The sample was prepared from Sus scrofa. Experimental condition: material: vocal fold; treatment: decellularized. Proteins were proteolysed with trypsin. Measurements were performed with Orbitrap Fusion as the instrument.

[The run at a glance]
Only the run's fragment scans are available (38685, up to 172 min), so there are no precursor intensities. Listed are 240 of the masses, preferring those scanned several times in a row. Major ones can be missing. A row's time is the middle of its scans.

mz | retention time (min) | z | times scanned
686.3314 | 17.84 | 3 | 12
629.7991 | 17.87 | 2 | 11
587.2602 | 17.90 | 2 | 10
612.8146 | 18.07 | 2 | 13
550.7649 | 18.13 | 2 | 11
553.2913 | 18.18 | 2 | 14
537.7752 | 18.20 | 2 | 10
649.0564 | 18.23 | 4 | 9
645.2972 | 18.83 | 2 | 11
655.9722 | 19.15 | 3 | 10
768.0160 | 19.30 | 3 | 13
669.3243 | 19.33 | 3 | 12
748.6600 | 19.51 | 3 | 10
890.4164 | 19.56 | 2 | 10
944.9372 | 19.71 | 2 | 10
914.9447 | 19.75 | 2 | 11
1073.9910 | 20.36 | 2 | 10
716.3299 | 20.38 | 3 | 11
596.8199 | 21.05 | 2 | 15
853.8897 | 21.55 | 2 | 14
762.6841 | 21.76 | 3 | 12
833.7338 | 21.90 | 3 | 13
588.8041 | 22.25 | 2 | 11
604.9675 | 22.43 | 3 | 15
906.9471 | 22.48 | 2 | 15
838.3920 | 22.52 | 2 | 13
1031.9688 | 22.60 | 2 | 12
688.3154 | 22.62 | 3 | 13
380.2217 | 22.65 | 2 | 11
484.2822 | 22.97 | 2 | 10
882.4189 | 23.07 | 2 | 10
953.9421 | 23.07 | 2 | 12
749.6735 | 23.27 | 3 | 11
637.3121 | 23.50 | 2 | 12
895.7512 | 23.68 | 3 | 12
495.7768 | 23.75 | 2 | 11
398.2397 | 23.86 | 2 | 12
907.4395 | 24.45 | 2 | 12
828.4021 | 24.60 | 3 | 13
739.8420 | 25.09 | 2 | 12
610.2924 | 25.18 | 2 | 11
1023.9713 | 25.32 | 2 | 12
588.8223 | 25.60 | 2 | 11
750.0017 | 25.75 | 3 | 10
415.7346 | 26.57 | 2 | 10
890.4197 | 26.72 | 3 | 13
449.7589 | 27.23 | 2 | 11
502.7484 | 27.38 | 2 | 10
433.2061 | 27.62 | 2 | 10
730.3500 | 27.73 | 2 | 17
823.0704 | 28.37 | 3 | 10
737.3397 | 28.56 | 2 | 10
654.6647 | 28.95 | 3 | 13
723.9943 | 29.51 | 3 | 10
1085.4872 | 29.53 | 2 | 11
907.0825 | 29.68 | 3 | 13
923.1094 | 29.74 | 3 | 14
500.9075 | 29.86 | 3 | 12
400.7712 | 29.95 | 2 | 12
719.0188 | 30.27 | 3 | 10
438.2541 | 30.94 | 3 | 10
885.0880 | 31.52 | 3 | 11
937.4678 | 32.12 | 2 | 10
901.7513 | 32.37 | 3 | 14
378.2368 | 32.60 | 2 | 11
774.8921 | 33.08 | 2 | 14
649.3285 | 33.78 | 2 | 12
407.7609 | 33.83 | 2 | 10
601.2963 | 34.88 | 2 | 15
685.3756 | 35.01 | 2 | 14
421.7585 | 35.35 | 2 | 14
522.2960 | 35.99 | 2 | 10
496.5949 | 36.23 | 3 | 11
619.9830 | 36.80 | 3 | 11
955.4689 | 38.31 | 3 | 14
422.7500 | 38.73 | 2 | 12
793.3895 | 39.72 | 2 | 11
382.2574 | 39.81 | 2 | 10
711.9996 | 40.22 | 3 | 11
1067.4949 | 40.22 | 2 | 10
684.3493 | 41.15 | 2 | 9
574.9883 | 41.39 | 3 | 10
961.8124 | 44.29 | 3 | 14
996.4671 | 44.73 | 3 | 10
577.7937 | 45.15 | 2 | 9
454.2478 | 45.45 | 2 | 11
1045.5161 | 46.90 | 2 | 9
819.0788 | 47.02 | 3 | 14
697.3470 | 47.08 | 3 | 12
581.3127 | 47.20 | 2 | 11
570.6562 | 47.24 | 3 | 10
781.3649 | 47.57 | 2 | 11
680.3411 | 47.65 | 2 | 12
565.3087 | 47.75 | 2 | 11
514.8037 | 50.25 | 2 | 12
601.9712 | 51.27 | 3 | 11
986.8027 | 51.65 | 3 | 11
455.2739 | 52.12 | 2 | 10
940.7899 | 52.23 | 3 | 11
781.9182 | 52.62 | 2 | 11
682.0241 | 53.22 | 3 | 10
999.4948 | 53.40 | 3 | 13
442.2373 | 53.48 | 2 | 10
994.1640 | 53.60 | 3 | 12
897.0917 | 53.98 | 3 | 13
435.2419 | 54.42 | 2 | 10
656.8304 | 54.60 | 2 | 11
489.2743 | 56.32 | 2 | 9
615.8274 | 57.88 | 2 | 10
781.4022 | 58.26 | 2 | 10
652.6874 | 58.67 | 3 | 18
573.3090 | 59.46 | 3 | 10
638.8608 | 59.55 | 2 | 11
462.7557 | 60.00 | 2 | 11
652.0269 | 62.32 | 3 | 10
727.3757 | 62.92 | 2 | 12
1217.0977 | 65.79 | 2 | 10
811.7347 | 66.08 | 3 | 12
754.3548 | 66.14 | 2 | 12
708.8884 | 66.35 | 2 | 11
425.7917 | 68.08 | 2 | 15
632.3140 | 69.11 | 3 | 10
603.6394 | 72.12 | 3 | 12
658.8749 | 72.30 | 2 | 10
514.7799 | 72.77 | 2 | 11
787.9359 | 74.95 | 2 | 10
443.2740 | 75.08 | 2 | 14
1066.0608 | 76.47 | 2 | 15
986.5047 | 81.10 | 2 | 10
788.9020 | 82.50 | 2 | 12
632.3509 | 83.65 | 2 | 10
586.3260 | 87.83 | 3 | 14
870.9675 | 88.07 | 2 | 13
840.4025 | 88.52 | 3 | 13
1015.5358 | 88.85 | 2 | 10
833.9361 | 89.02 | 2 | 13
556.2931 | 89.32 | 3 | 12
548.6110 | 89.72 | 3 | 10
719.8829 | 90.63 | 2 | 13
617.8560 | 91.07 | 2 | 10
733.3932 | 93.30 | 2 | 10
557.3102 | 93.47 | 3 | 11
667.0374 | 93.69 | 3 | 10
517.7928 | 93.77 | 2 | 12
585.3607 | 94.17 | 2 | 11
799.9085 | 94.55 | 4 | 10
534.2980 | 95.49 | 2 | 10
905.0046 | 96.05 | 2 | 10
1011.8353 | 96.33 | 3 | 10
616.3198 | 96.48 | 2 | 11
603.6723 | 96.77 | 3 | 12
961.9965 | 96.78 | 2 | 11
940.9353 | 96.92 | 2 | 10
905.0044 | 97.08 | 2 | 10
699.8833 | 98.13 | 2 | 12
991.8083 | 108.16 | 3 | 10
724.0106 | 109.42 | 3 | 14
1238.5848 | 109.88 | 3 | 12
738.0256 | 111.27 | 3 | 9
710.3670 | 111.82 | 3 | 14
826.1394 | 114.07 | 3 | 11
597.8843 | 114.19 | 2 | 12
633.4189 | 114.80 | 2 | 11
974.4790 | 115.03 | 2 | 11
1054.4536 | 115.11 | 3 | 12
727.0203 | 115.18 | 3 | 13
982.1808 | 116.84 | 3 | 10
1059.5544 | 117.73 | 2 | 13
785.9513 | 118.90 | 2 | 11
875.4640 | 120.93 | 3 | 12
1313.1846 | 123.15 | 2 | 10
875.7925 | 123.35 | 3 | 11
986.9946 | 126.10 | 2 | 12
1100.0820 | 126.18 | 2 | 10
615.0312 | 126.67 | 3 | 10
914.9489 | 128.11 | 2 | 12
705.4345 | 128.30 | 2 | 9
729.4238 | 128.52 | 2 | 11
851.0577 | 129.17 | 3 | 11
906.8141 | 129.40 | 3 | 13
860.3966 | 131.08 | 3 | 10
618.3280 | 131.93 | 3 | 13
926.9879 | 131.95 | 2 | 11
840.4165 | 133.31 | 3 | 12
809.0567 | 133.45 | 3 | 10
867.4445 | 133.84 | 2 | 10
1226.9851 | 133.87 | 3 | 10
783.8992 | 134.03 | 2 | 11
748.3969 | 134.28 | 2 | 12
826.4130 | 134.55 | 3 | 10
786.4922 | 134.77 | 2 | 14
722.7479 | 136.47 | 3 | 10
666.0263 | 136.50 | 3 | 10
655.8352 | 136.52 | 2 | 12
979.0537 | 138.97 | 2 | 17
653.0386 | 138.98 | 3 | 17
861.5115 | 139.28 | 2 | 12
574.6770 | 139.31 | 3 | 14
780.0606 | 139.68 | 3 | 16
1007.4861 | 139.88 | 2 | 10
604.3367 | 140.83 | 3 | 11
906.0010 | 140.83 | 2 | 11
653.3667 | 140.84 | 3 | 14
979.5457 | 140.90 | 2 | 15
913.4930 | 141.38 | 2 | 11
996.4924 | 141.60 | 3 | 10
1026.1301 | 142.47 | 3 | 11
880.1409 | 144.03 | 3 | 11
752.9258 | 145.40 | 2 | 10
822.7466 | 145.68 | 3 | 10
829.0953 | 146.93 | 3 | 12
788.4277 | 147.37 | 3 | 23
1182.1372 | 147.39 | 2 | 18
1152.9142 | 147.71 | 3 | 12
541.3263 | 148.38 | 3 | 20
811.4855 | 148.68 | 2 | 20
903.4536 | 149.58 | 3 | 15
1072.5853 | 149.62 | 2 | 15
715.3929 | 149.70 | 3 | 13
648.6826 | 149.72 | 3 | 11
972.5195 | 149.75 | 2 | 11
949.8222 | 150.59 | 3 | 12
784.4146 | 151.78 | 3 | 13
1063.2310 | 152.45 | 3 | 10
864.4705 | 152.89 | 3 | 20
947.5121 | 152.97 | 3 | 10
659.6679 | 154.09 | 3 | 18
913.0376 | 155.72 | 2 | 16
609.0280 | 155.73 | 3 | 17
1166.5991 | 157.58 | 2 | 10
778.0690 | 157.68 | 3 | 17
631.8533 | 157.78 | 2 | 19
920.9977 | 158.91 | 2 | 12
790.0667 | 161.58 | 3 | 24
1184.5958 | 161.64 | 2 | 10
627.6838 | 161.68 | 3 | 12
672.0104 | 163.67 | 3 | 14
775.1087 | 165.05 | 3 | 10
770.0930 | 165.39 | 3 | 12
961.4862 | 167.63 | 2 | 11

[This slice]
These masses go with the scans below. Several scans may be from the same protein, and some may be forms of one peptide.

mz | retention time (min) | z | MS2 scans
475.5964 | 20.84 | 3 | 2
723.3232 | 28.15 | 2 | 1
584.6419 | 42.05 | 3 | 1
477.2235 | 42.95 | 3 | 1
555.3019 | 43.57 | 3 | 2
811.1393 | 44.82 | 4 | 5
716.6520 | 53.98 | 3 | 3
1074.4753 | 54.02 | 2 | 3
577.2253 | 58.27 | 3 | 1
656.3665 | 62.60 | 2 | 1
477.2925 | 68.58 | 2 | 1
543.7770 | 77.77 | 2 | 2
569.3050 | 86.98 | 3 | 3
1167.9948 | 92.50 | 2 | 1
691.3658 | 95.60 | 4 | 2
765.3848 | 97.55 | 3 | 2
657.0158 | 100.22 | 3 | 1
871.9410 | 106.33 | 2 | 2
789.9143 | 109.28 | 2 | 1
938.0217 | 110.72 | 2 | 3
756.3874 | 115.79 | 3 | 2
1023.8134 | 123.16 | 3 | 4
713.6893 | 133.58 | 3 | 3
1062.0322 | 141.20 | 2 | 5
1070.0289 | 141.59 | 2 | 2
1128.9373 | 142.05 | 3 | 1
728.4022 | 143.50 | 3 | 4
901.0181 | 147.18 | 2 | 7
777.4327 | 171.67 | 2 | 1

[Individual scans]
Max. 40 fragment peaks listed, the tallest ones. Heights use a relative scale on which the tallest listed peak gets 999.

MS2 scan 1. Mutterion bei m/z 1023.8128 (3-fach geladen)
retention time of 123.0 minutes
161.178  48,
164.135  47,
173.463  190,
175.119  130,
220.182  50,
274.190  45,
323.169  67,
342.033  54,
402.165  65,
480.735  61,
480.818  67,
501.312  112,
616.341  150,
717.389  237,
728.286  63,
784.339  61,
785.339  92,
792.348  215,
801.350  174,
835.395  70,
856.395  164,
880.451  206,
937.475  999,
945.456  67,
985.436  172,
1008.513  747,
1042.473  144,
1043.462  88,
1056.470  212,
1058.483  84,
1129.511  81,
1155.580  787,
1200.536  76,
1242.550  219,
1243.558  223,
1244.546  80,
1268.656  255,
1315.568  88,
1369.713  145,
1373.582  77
Peptide call: AEPPQC[Carboxymethyl]TSLAWSADGQTLFAGYTDNLVR (confident)
Assigned peaks: 175.119 y1 | 274.190 y2 | 323.169 internal-PPQ | 402.165 internal-DGQT | 501.312 y4 | 616.341 y5 | 717.389 y6 | 880.451 y7 | 937.475 y8 | 985.436 b9 | 1008.513 y9 | 1056.470 b10 | 1155.580 y10 | 1242.550 b11 | 1243.558 b11 iso1 | 1268.656 y11 | 1369.713 y12

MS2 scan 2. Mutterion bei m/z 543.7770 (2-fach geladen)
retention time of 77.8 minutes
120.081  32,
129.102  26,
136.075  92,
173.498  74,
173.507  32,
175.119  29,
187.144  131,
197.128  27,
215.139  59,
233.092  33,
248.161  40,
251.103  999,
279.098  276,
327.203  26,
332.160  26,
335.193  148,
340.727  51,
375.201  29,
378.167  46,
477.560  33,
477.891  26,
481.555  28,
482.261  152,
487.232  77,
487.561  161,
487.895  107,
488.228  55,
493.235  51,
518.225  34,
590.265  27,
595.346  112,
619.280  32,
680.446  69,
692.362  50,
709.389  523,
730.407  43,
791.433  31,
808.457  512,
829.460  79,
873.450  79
Peptide call: DYVNLFSTK (confident)
Assigned peaks: 120.081 imm. F | 129.102 y1-H2O | 136.075 imm. Y | 248.161 y2 | 251.103 a2 | 279.098 b2 | 327.203 internal-VNL | 335.193 y3 | 375.201 internal-NLF | 378.167 b3 | 482.261 y4 | 595.346 y5 | 692.362 y6-NH3 | 709.389 y6 | 791.433 y7-NH3 | 808.457 y7

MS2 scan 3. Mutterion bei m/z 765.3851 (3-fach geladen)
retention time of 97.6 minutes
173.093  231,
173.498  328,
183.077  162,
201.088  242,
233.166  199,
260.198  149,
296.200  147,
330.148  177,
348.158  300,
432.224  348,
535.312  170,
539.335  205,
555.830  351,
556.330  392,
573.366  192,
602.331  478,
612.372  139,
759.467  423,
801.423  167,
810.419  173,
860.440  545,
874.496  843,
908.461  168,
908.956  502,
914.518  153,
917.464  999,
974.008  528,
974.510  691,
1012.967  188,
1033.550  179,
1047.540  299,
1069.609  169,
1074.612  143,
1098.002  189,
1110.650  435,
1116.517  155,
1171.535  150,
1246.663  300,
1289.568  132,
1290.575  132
Peptide call: EAFLNTEDKGDSLDSVEALIK (confident)
Assigned peaks: 173.093 a2 | 183.077 b2-H2O | 201.088 b2 | 260.198 y2 | 330.148 b3-H2O | 348.158 b3 | 573.366 y5 | 759.467 y7 | 860.440 y16 2+ | 874.496 y8 | 908.461 y17-H2O 2+ | 908.956 y17-NH3 2+ | 917.464 y17 2+ | 974.008 y18 2+ | 974.510 y18 2+ iso1 | 1047.540 y19 2+ | 1074.612 y10 | 1246.663 y12 | 1289.568 b12-H2O | 1290.575 b12-H2O iso1

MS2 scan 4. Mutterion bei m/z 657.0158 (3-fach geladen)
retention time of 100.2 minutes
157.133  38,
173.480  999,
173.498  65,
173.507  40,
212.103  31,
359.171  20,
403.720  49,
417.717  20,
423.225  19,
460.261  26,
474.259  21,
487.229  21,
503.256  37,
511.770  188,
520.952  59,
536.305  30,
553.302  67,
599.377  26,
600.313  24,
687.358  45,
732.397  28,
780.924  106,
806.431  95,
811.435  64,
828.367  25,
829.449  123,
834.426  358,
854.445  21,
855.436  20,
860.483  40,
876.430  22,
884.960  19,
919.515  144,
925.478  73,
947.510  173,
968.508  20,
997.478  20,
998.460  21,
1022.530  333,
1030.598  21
Peptide call: YVRPGGGFIPNFQLFEK (fairly confident)
Assigned peaks: 212.103 internal-PGG | 359.171 internal-PNF | 417.717 b8 2+ | 423.225 y3 | 474.259 b9 2+ | 487.229 internal-PNFQ | 503.256 y8-NH3 2+ | 511.770 y8 2+ | 536.305 y4 | 600.313 internal-PNFQL | 687.358 b7 | 806.431 a8 | 811.435 y6 | 834.426 b8 | 919.515 a9 | 925.478 y7 | 947.510 b9 | 1022.530 y8

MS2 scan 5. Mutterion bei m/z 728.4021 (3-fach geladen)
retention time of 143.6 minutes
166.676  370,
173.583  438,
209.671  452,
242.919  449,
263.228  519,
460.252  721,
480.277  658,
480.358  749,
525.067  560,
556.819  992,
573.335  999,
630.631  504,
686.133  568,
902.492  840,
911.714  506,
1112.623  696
Peptide call: GEGTGVLGSLSLPLSELLVADR (tentative)
Assigned peaks: 460.252 y4 | 556.819 y10 2+ | 573.335 y5 | 902.492 y8 | 1112.623 y10

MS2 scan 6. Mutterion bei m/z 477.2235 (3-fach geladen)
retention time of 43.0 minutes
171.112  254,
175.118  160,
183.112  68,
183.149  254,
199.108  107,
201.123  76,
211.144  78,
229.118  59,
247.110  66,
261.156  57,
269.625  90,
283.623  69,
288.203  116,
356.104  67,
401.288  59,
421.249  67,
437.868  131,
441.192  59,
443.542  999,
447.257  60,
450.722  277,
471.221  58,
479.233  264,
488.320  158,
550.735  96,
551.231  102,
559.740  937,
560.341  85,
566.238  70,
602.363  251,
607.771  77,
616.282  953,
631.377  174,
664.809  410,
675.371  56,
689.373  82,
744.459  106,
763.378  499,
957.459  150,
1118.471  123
Peptide call: TPLC[Carboxymethyl]GHC[Carboxymethyl]NSIIR (confident)
Assigned peaks: 171.112 a2 | 175.118 y1 | 183.112 internal-SI-H2O | 183.149 internal-PL-CO | 199.108 b2 | 201.123 internal-SI | 211.144 internal-PL | 288.203 y2 | 356.104 internal-C[Carboxymethyl]GH | 401.288 y3 | 443.542 y11 3+ | 450.722 y7 2+ | 471.221 prec-H2O 3+ | 479.233 y8 2+ | 488.320 y4 | 550.735 y9-H2O 2+ | 551.231 y9-NH3 2+ | 559.740 y9 2+ | 566.238 internal-PLC[Carboxymethyl]GH | 602.363 y5 | 607.771 y10-NH3 2+ | 616.282 y10 2+ | 664.809 y11 2+ | 763.378 y6 | 957.459 y8 | 1118.471 y9

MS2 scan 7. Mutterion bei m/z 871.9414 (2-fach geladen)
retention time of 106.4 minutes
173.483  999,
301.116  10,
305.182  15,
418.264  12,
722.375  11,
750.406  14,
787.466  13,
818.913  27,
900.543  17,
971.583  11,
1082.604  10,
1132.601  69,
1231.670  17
Peptide call: DQGPNVC[Carboxymethyl]ALQQILGTK (fairly confident)
Assigned peaks: 301.116 b3 | 305.182 y3 | 418.264 y4 | 750.406 y14 2+ | 787.466 y7 | 900.543 y8 | 971.583 y9 | 1132.601 y10 | 1231.670 y11

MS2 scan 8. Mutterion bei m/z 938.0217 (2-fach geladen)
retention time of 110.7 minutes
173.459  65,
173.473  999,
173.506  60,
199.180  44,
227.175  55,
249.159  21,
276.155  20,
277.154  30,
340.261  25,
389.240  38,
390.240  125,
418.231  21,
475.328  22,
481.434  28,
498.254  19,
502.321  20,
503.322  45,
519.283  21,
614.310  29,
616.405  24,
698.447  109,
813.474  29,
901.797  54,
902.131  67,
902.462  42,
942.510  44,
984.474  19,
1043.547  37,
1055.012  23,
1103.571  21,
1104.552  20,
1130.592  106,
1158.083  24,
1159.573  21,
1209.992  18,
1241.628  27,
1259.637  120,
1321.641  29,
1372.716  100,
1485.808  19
Peptide call: LLYLLESTEDPVIIEK (confident)
Assigned peaks: 199.180 a2 | 227.175 b2 | 276.155 y2 | 389.240 y3 | 390.240 b3 | 475.328 a4 | 502.321 y4 | 503.322 b4 | 519.283 internal-YLLE | 616.405 b5 | 698.447 y6 | 813.474 y7 | 942.510 y8 | 1043.547 y9 | 1130.592 y10 | 1159.573 b10-H2O | 1241.628 y11-H2O | 1259.637 y11 | 1372.716 y12 | 1485.808 y13

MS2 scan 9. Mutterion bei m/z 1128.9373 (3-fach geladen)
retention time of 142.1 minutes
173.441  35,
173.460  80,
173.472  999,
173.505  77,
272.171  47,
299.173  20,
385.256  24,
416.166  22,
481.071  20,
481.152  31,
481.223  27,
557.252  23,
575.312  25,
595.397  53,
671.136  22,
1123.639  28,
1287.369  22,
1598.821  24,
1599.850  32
Peptide call: VQALIYPVLQALDFNTPSYQQNANTPILPR (tentative)
Assigned peaks: 272.171 y2 | 299.173 b3 | 385.256 y3 | 595.397 y5 | 1123.639 y10 | 1598.821 y14

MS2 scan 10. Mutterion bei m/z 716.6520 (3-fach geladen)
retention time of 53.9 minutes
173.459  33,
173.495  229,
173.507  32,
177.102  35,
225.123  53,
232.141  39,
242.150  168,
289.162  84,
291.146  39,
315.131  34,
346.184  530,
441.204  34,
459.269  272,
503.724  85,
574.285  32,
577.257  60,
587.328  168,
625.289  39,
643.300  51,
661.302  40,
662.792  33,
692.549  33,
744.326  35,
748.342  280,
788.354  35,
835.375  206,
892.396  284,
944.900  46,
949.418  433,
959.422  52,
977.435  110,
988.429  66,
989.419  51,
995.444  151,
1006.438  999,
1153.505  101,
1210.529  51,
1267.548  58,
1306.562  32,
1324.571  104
Peptide call: LQSSSASYGGGFGGGSC[Carboxymethyl]QLGGGR (confident)
Assigned peaks: 225.123 b2-NH3 | 232.141 y2 | 242.150 b2 | 289.162 y3 | 346.184 y4 | 459.269 y5 | 503.724 y11 2+ | 574.285 b6 | 577.257 y12 2+ | 587.328 y6 | 643.300 b7-H2O | 662.792 y15 2+ | 744.326 y16 2+ | 748.342 y7 | 835.375 y8 | 892.396 y9 | 944.900 y21-H2O 2+ | 949.418 y10 | 977.435 b11-H2O | 988.429 y11-H2O | 989.419 y11-NH3 | 995.444 b11 | 1006.438 y11 | 1153.505 y12 | 1210.529 y13 | 1267.548 y14 | 1306.562 y15-H2O | 1324.571 y15

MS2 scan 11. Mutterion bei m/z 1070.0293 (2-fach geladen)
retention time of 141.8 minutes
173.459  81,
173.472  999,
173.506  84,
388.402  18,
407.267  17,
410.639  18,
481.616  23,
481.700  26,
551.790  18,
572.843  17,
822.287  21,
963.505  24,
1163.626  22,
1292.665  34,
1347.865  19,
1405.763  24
Peptide call: TDLEM[Oxidation]QIESLNEELAFLK (fairly confident)
Assigned peaks: 407.267 y3 | 963.505 y8 | 1163.626 y10 | 1292.665 y11 | 1405.763 y12

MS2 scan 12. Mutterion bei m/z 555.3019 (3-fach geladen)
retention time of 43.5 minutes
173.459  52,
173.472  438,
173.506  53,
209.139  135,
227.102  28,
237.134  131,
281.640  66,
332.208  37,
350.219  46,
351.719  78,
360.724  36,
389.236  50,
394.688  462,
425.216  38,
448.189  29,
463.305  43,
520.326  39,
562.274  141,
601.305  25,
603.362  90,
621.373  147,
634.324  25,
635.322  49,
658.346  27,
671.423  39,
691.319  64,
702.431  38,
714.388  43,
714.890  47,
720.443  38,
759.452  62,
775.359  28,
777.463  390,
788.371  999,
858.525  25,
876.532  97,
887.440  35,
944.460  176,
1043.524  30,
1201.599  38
Peptide call: HVLLGTVGVPEHSYR (confident)
Assigned peaks: 209.139 a2 | 227.102 internal-PE | 237.134 b2 | 281.640 y4 2+ | 332.208 b3-H2O | 350.219 b3 | 351.719 b7-H2O 2+ | 360.724 b7 2+ | 389.236 b8 2+ | 394.688 y6 2+ | 425.216 y3 | 463.305 b4 | 520.326 b5 | 562.274 y4 | 601.305 y11 2+ | 603.362 b6-H2O | 621.373 b6 | 691.319 y5 | 702.431 b7-H2O | 714.388 y13 2+ | 714.890 y13 2+ iso1 | 720.443 b7 | 759.452 b8-H2O | 777.463 b8 | 788.371 y6 | 858.525 b9-H2O | 876.532 b9 | 887.440 y7 | 944.460 y8 | 1043.524 y9 | 1201.599 y11

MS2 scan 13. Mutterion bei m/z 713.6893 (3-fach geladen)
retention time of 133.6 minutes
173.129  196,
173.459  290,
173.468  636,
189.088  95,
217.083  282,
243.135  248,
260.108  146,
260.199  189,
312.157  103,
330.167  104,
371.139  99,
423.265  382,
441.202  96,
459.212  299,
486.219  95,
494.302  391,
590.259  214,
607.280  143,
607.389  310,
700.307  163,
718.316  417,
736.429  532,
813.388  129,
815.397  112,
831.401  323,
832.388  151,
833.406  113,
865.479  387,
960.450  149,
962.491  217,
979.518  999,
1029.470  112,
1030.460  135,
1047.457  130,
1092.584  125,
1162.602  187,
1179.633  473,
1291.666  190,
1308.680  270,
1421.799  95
Peptide call: TDLEMQIESLNEELAYLK (confident)
Assigned peaks: 189.088 a2 | 217.083 b2 | 243.135 internal-LE | 260.108 internal-MQ | 260.199 y2 | 312.157 b3-H2O | 330.167 b3 | 423.265 y3 | 441.202 b4-H2O | 459.212 b4 | 494.302 y4 | 590.259 b5 | 607.389 y5 | 700.307 b6-H2O | 718.316 b6 | 736.429 y6 | 813.388 b7-H2O | 831.401 b7 | 865.479 y7 | 960.450 b8 | 962.491 y8-NH3 | 979.518 y8 | 1029.470 b9-H2O | 1030.460 b9-NH3 | 1047.457 b9 | 1092.584 y9 | 1162.602 y10-NH3 | 1179.633 y10 | 1291.666 y11-NH3 | 1308.680 y11

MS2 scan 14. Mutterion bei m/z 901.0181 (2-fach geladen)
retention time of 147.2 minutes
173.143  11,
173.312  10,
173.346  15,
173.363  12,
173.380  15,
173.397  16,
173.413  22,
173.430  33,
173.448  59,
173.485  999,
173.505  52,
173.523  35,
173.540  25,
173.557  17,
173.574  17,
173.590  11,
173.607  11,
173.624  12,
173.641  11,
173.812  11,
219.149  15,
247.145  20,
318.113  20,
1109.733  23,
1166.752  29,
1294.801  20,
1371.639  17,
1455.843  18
Peptide call: VFVC[Carboxymethyl]GAGPIGLVSLLVAK (fairly confident)
Assigned peaks: 219.149 a2 | 247.145 b2 | 1109.733 y11 | 1166.752 y12 | 1294.801 y14

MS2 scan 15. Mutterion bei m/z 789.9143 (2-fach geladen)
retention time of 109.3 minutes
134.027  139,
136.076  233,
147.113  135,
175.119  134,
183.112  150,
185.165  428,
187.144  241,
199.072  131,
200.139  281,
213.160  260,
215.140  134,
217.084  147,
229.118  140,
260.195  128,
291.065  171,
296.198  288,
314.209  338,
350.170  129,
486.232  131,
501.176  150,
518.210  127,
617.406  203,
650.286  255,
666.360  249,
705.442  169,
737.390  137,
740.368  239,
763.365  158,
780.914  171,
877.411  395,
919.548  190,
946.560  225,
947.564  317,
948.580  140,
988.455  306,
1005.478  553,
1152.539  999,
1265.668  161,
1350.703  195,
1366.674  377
Peptide call: VLTLFQNIDNC[Carboxymethyl]LK (confident)
Assigned peaks: 147.113 y1 | 185.165 a2 | 187.144 internal-LT-CO | 213.160 b2 | 215.140 internal-LT | 229.118 internal-ID | 260.195 y2 | 296.198 b3-H2O | 314.209 b3 | 650.286 y5 | 740.368 y12 2+ | 763.365 y6 | 780.914 prec-H2O 2+ | 877.411 y7 | 988.455 y8-NH3 | 1005.478 y8 | 1152.539 y9 | 1366.674 y11

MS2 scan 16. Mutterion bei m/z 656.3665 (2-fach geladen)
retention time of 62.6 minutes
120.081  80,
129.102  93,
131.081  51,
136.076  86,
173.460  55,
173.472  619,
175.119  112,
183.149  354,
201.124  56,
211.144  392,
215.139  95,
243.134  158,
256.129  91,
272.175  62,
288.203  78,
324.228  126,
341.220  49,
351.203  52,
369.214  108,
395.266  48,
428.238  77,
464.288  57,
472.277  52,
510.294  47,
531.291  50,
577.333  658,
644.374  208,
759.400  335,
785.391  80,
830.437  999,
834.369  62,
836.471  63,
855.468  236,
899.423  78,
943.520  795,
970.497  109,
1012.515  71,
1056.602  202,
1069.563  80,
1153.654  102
Peptide call: SAPLIADQEVLR (confident)
Assigned peaks: 131.081 a2 | 175.119 y1 | 183.149 internal-PL-CO | 211.144 internal-PL | 256.129 b3 | 288.203 y2 | 324.228 internal-PLI | 341.220 a4 | 351.203 b4-H2O | 369.214 b4 | 395.266 internal-APLI | 464.288 b5-H2O | 510.294 internal-PLIAD | 577.333 y10 2+ | 644.374 y5 | 759.400 y6 | 830.437 y7 | 943.520 y8 | 1056.602 y9 | 1153.654 y10

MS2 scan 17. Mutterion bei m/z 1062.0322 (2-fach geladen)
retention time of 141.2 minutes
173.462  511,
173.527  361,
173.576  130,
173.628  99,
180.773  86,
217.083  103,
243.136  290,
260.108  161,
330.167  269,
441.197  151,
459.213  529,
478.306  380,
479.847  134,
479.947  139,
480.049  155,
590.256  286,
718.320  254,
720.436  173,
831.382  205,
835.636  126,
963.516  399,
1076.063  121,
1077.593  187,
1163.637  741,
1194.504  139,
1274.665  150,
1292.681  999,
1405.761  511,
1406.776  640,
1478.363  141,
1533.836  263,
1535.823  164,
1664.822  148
Relative to scan 11, the neutral mass is about 15.99 Da lighter. Recurring here: scan 11's y8, y10, y11 and y12.
Peptide call: TDLEMQIESLNEELAFLK (confident)
Assigned peaks: 217.083 b2 | 243.136 internal-LE | 260.108 internal-MQ | 330.167 b3 | 441.197 b4-H2O | 459.213 b4 | 478.306 y4 | 590.256 b5 | 718.320 b6 | 720.436 y6 | 831.382 b7 | 963.516 y8 | 1163.637 y10 | 1274.665 y11-H2O | 1292.681 y11 | 1405.761 y12 | 1406.776 y12 iso1 | 1533.836 y13

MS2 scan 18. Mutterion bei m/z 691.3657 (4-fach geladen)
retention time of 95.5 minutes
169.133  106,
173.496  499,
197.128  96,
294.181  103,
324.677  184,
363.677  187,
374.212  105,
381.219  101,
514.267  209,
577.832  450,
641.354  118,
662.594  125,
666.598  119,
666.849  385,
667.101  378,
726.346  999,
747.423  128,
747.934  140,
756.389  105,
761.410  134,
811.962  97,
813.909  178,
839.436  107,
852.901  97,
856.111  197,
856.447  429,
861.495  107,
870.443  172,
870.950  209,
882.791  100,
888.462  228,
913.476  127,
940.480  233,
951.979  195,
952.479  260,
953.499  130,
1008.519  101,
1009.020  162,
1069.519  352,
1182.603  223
Peptide call: VPTAIHQLYLDSNKIETIPN[Deamidated]GYFK (confident)
Assigned peaks: 169.133 a2 | 197.128 b2 | 294.181 y2 | 363.677 y6 2+ | 374.212 b7 2+ | 514.267 y4 | 666.598 y23 4+ | 726.346 y6 | 747.423 b7 | 756.389 y13 2+ | 813.909 y14 2+ | 839.436 y7 | 856.111 y22 3+ | 856.447 y22 3+ iso1 | 870.443 y15 2+ | 870.950 y15 2+ iso1 | 888.462 y23 3+ | 940.480 y8 | 951.979 y16 2+ | 952.479 y16 2+ iso1 | 953.499 b17-H2O 2+ | 1008.519 y17 2+ | 1009.020 y17 2+ iso1 | 1069.519 y9 | 1182.603 y10

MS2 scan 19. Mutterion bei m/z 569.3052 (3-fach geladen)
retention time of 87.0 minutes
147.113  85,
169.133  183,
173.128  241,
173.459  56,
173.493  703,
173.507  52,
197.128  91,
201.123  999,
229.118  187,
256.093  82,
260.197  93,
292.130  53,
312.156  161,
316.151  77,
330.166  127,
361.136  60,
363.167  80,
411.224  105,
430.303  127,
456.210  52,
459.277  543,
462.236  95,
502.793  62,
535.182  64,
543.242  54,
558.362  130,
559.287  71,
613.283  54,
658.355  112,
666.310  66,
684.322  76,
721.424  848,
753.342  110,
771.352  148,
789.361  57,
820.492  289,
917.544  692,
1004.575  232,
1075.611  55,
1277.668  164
Peptide call: DLTVDSASPVYQAVIK (confident)
Assigned peaks: 147.113 y1 | 169.133 internal-PV-CO | 197.128 internal-PV | 201.123 a2 | 229.118 b2 | 260.197 y2 | 292.130 internal-YQ | 312.156 b3-H2O | 316.151 internal-TVD | 330.166 b3 | 361.136 internal-DSAS | 363.167 internal-YQA | 411.224 b4-H2O | 430.303 y4 | 459.277 y8 2+ | 462.236 internal-VYQA | 502.793 y9 2+ | 558.362 y5 | 559.287 internal-PVYQA | 613.283 b6-H2O | 658.355 internal-PVYQAV | 684.322 b7-H2O | 721.424 y6 | 771.352 b8-H2O | 789.361 b8 | 820.492 y7 | 917.544 y8 | 1004.575 y9 | 1075.611 y10 | 1277.668 y12

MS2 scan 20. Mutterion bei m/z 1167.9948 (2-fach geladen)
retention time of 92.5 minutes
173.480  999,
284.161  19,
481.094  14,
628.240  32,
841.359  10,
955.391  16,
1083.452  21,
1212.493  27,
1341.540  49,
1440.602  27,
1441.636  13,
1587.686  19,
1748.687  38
Peptide call: TSLADVC[Carboxymethyl]FVEEQNNVYC[Carboxymethyl]ER (confident)
Assigned peaks: 284.161 b3-H2O | 628.240 y4 | 841.359 y6 | 955.391 y7 | 1083.452 y8 | 1212.493 y9 | 1341.540 y10 | 1440.602 y11 | 1587.686 y12 | 1748.687 y13

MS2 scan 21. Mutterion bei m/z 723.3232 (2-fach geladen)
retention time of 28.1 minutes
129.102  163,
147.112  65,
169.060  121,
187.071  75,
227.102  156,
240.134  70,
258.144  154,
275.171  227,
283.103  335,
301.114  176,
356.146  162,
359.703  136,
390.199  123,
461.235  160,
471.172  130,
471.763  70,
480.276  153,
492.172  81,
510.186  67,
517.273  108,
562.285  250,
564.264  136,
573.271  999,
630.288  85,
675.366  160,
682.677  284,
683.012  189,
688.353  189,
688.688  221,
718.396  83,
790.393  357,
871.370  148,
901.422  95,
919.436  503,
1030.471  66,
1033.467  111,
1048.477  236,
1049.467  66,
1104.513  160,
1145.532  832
Peptide call: EGNPEEDLTADQK (confident)
Assigned peaks: 129.102 y1-H2O | 147.112 y1 | 169.060 b2-H2O | 187.071 b2 | 227.102 internal-PE | 258.144 y2-NH3 | 275.171 y2 | 283.103 b3-H2O | 301.114 b3 | 356.146 internal-PEE | 390.199 y3 | 461.235 y4 | 471.172 internal-PEED | 510.186 b5-NH3 | 562.285 y5 | 564.264 y10-H2O 2+ | 573.271 y10 2+ | 630.288 y11 2+ | 675.366 y6 | 790.393 y7 | 901.422 y8-H2O | 919.436 y8 | 1030.471 y9-H2O | 1048.477 y9 | 1145.532 y10

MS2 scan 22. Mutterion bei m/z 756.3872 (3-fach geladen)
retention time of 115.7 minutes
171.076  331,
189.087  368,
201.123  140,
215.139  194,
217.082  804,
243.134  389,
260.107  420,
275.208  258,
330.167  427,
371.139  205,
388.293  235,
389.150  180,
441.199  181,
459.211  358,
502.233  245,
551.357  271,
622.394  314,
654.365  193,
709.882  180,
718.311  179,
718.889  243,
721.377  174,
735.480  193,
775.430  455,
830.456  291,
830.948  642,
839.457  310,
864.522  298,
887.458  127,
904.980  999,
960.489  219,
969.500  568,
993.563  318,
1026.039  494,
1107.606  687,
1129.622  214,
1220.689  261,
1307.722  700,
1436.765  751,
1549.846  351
Against scan 13, this peptide measures about 128.09 Da heavier. The peaks in common include scan 13's b2, b3, b4 and b6. Moved by the same mass: scan 13's y2 to 388.293 (y3 here), y3 to 551.357 (y4 here), y4 to 622.394 (y5 here), y5 to 735.480 (y6 here), y6 to 864.522 (y7 here).
Peptide call: TDLEMQIESLNEELAYLKK (confident)
Assigned peaks: 189.087 a2 | 201.123 internal-SL | 215.139 internal-LE-CO | 217.082 b2 | 243.134 internal-LE | 260.107 internal-MQ | 275.208 y2 | 330.167 b3 | 371.139 internal-EMQ-H2O | 388.293 y3 | 389.150 internal-EMQ | 441.199 b4-H2O | 459.211 b4 | 502.233 internal-LEMQ | 551.357 y4 | 622.394 y5 | 654.365 y11 2+ | 709.882 y12-H2O 2+ | 718.311 b6 | 718.889 y12 2+ | 735.480 y6 | 775.430 y13 2+ | 830.456 y14-H2O 2+ | 830.948 y14-NH3 2+ | 839.457 y14 2+ | 864.522 y7 | 904.980 y15 2+ | 960.489 y16-H2O 2+ | 969.500 y16 2+ | 993.563 y8 | 1026.039 y17 2+ | 1107.606 y9 | 1220.689 y10 | 1307.722 y11 | 1436.765 y12 | 1549.846 y13

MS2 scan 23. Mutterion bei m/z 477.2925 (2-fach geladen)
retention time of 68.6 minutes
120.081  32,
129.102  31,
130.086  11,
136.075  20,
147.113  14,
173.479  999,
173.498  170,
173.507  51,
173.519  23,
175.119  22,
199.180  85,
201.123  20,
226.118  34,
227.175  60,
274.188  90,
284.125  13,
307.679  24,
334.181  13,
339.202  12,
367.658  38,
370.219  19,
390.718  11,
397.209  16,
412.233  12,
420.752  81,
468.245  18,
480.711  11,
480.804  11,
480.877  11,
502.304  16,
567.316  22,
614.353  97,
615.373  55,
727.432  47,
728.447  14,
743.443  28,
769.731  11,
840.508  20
Peptide call: IPQLLDVR (fairly confident)
Assigned peaks: 175.119 y1 | 274.188 y2 | 339.202 b3 | 412.233 y7-NH3 2+ | 420.752 y7 2+ | 502.304 y4 | 615.373 y5 | 743.443 y6 | 840.508 y7

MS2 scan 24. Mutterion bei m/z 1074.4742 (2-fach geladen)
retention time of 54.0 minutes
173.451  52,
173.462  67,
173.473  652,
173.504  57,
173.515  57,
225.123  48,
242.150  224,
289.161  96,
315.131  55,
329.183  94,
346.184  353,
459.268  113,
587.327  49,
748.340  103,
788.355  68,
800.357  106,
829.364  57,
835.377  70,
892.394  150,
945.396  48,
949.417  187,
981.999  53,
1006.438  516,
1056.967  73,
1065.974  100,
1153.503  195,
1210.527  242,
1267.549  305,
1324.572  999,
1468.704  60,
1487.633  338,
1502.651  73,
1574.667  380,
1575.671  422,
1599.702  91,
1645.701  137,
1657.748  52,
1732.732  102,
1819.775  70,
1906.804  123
Same neutral mass as scan 10, at another charge and at about the same time. The peaks in common include scan 10's y8, y9, y10, y11, y12, y13, y14 and y15.
Peptide call: LQSSSASYGGGFGGGSC[Carboxymethyl]QLGGGR (confident)
Assigned peaks: 225.123 b2-NH3 | 242.150 b2 | 289.161 y3 | 329.183 b3 | 346.184 y4 | 459.268 y5 | 587.327 y6 | 748.340 y7 | 835.377 y8 | 892.394 y9 | 945.396 y21-NH3 2+ | 949.417 y10 | 1006.438 y11 | 1153.503 y12 | 1210.527 y13 | 1267.549 y14 | 1324.572 y15 | 1487.633 y16 | 1574.667 y17 | 1575.671 y17 iso1 | 1645.701 y18 | 1732.732 y19 | 1819.775 y20 | 1906.804 y21

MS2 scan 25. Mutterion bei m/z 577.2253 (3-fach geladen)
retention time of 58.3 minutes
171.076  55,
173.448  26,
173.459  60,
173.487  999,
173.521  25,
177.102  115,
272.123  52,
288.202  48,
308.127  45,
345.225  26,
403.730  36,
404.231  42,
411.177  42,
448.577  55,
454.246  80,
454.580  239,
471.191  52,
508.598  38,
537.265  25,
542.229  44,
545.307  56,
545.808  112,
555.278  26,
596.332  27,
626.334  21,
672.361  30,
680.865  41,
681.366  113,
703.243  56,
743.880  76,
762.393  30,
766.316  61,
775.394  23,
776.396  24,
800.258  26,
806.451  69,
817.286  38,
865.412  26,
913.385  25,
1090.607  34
Peptide call: SWHPEEFNC[Carboxymethyl]AYC[Carboxymethyl]K (fairly confident)
Assigned peaks: 308.127 y2 | 411.177 b3 | 471.191 y3 | 542.229 y4 | 703.243 y5 | 766.316 b6 | 800.258 y6-NH3 | 817.286 y6 | 913.385 b7

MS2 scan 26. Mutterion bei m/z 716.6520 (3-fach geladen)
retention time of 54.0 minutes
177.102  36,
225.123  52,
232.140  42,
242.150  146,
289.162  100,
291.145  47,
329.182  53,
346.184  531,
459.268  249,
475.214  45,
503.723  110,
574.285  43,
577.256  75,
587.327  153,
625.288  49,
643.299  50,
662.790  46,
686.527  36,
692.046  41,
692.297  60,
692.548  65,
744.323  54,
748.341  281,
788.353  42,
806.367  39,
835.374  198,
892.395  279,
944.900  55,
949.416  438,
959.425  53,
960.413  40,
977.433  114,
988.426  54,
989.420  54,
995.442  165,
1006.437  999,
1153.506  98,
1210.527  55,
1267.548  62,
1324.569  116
The same precursor as scan 10 and at about the same time. The peaks in common include scan 10's y11 2+, y12, y12 2+, y13, y14, y15, y15 2+ and y16 2+.
Peptide call: LQSSSASYGGGFGGGSC[Carboxymethyl]QLGGGR (confident)
Assigned peaks: 225.123 b2-NH3 | 232.140 y2 | 242.150 b2 | 289.162 y3 | 329.182 b3 | 346.184 y4 | 459.268 y5 | 475.214 y10 2+ | 503.723 y11 2+ | 574.285 b6 | 577.256 y12 2+ | 587.327 y6 | 643.299 b7-H2O | 662.790 y15 2+ | 744.323 y16 2+ | 748.341 y7 | 806.367 b8-H2O | 835.374 y8 | 892.395 y9 | 944.900 y21-H2O 2+ | 949.416 y10 | 977.433 b11-H2O | 988.426 y11-H2O | 989.420 y11-NH3 | 995.442 b11 | 1006.437 y11 | 1153.506 y12 | 1210.527 y13 | 1267.548 y14 | 1324.569 y15

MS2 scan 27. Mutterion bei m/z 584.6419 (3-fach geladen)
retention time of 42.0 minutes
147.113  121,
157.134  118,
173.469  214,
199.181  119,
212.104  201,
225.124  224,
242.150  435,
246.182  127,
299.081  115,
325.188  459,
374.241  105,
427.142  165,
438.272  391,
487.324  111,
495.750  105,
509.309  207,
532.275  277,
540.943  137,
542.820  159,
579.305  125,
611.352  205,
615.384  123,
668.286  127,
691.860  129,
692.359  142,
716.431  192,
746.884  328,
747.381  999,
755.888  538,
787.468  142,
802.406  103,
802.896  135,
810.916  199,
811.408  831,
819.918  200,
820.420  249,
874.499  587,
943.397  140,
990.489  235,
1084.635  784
Peptide call: LQQC[Carboxymethyl]HPLSATQIQVK (confident)
Assigned peaks: 147.113 y1 | 225.124 b2-NH3 | 242.150 b2 | 246.182 y2 | 299.081 internal-C[Carboxymethyl]H | 374.241 y3 | 427.142 internal-QC[Carboxymethyl]H | 487.324 y4 | 542.820 y10 2+ | 611.352 y11 2+ | 615.384 y5 | 668.286 b5 | 691.860 y12 2+ | 692.359 y12 2+ iso1 | 716.431 y6 | 746.884 y13-H2O 2+ | 747.381 y13-NH3 2+ | 755.888 y13 2+ | 787.468 y7 | 810.916 y14-H2O 2+ | 811.408 y14-NH3 2+ | 819.918 y14 2+ | 820.420 y14 2+ iso1 | 874.499 y8 | 1084.635 y10

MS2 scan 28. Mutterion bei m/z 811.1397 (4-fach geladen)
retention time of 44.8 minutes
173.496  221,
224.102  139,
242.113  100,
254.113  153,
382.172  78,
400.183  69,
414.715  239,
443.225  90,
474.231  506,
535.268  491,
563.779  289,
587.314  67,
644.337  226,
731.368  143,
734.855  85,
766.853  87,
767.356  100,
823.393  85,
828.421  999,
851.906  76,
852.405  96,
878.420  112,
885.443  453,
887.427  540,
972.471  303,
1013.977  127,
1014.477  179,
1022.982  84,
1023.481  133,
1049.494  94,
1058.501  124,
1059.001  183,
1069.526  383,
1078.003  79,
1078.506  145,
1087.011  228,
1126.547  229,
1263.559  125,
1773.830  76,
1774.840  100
Peptide call: unassigned

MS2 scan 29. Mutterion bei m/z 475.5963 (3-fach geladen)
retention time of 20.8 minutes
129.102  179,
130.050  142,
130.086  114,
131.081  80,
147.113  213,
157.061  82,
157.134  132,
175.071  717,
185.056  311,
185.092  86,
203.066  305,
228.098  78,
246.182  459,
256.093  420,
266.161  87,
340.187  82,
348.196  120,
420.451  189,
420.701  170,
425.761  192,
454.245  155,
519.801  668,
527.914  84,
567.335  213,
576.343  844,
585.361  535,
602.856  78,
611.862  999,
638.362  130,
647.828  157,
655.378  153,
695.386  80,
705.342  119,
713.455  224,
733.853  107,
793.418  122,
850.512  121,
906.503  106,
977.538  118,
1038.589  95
Peptide call: DSALSTHKPIEVK (confident)
Assigned peaks: 129.102 y1-H2O | 130.086 y1-NH3 | 147.113 y1 | 175.071 a2 | 185.056 b2-H2O | 203.066 b2 | 246.182 y2 | 256.093 b3-H2O | 266.161 internal-HK | 340.187 internal-PIE | 425.761 y7 2+ | 454.245 internal-STHK | 519.801 y9 2+ | 567.335 y10-H2O 2+ | 576.343 y10 2+ | 585.361 y5 | 602.856 y11-H2O 2+ | 611.862 y11 2+ | 655.378 y12 2+ | 713.455 y6 | 850.512 y7 | 1038.589 y9

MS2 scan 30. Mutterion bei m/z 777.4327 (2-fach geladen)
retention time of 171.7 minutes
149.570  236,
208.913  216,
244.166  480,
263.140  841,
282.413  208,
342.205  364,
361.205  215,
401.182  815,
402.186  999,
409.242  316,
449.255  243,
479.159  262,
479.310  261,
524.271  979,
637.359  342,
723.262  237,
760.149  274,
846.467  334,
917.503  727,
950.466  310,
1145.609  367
Peptide call: [Gln->pyro-Glu]-QALLDLADLFQVPK (fairly confident)
Assigned peaks: 244.166 y2 | 409.242 b4 | 524.271 b5 | 637.359 b6 | 846.467 y7 | 917.503 y8 | 1145.609 y10

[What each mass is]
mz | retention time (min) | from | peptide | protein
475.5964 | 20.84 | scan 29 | DSALSTHKPIEVK | LIM domain binding 3 (A0A8D2C6K9)
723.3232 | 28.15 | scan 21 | EGNPEEDLTADQK | CAPG
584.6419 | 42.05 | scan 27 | LQQC[Carboxymethyl]HPLSATQIQVK | SPTAN1
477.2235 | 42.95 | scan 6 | TPLC[Carboxymethyl]GHC[Carboxymethyl]NSIIR | LIM domain binding 3 (A0A8D2C6K9)
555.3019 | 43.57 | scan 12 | HVLLGTVGVPEHSYR | THY1
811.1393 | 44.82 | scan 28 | unlabelled | -
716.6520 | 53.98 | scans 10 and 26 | LQSSSASYGGGFGGGSC[Carboxymethyl]QLGGGR | KRT19 (or a close relative)
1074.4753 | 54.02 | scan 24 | LQSSSASYGGGFGGGSC[Carboxymethyl]QLGGGR | KRT19 (or a close relative)
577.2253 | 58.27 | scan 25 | SWHPEEFNC[Carboxymethyl]AYC[Carboxymethyl]K | LIM domain binding 3 (A0A8D2C6K9)
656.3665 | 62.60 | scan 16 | SAPLIADQEVLR | Neutral cholesterol ester hydrolase 1 (A0A8D1XYH7)
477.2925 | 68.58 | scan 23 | IPQLLDVR | Neutral cholesterol ester hydrolase 1 (A0A8D1XYH7)
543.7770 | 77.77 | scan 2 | DYVNLFSTK | LIM domain binding 3 (A0A8D2C6K9)
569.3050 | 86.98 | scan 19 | DLTVDSASPVYQAVIK | LIM domain binding 3 (A0A8D2C6K9)
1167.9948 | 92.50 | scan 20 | TSLADVC[Carboxymethyl]FVEEQNNVYC[Carboxymethyl]ER | LIM domain binding 3 (A0A8D2C6K9)
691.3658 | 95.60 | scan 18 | VPTAIHQLYLDSNKIETIPN[Deamidated]GYFK | PRELP
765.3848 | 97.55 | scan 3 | EAFLNTEDKGDSLDSVEALIK | SPTAN1
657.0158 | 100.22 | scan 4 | YVRPGGGFIPNFQLFEK | Glutathione peroxidase (A0A8D1AC90)
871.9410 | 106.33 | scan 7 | DQGPNVC[Carboxymethyl]ALQQILGTK | POSTN
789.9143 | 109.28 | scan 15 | VLTLFQNIDNC[Carboxymethyl]LK | ARMC10
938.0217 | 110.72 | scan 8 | LLYLLESTEDPVIIEK | ARMC10
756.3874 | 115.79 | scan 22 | TDLEMQIESLNEELAYLKK | a variant or close relative of KRT19
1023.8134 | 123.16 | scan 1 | AEPPQC[Carboxymethyl]TSLAWSADGQTLFAGYTDNLVR | RACK1
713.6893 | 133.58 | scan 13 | TDLEMQIESLNEELAYLK | a variant or close relative of KRT19
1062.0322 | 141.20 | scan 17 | TDLEMQIESLNEELAFLK | KRT19 (or a close relative)
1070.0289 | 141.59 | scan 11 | TDLEM[Oxidation]QIESLNEELAFLK | KRT19 (or a close relative)
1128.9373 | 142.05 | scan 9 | VQALIYPVLQALDFNTPSYQQNANTPILPR (uncertain) | Neutral cholesterol ester hydrolase 1 (A0A8D1XYH7), if the peptide is right
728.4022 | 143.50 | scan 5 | GEGTGVLGSLSLPLSELLVADR (uncertain) | Extended synaptotagmin-1 (A0A4X1W947), if the peptide is right
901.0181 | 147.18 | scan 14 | VFVC[Carboxymethyl]GAGPIGLVSLLVAK | Sorbitol dehydrogenase (A0A480UJV9)
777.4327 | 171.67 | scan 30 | [Gln->pyro-Glu]-QALLDLADLFQVPK | CPT1B

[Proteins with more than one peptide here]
- Scans 2, 6, 19, 20, 25 and 29: 6 peptides of LIM domain binding 3 (A0A8D2C6K9). These scans cover residues 129-141, 194-209, 494-505, 515-546 and 606-614 of its 673 residues.
- Scans 3 and 27: 2 peptides of Spectrin alpha chain, non-erythrocytic 1 (SPTAN1, A0A8D1ZZX4). These scans cover residues 333-347 and 1477-1497 of its 2510 residues.
- Scans 8 and 15: 2 peptides of Armadillo repeat containing 10 (ARMC10, A0A4X1VD05). These scans cover residues 66-81 and 245-257 of its 375 residues.
- Scans 10, 11, 13, 17, 22, 24 and 26: 4 peptides of Keratin 19 (KRT19, A0A8D1DHP1) or of its close relatives.
- Scans 16 and 23: 2 peptides of Neutral cholesterol ester hydrolase 1 (A0A8D1XYH7). These scans cover residues 316-335 of its 408 residues. Scan 9 may belong here too.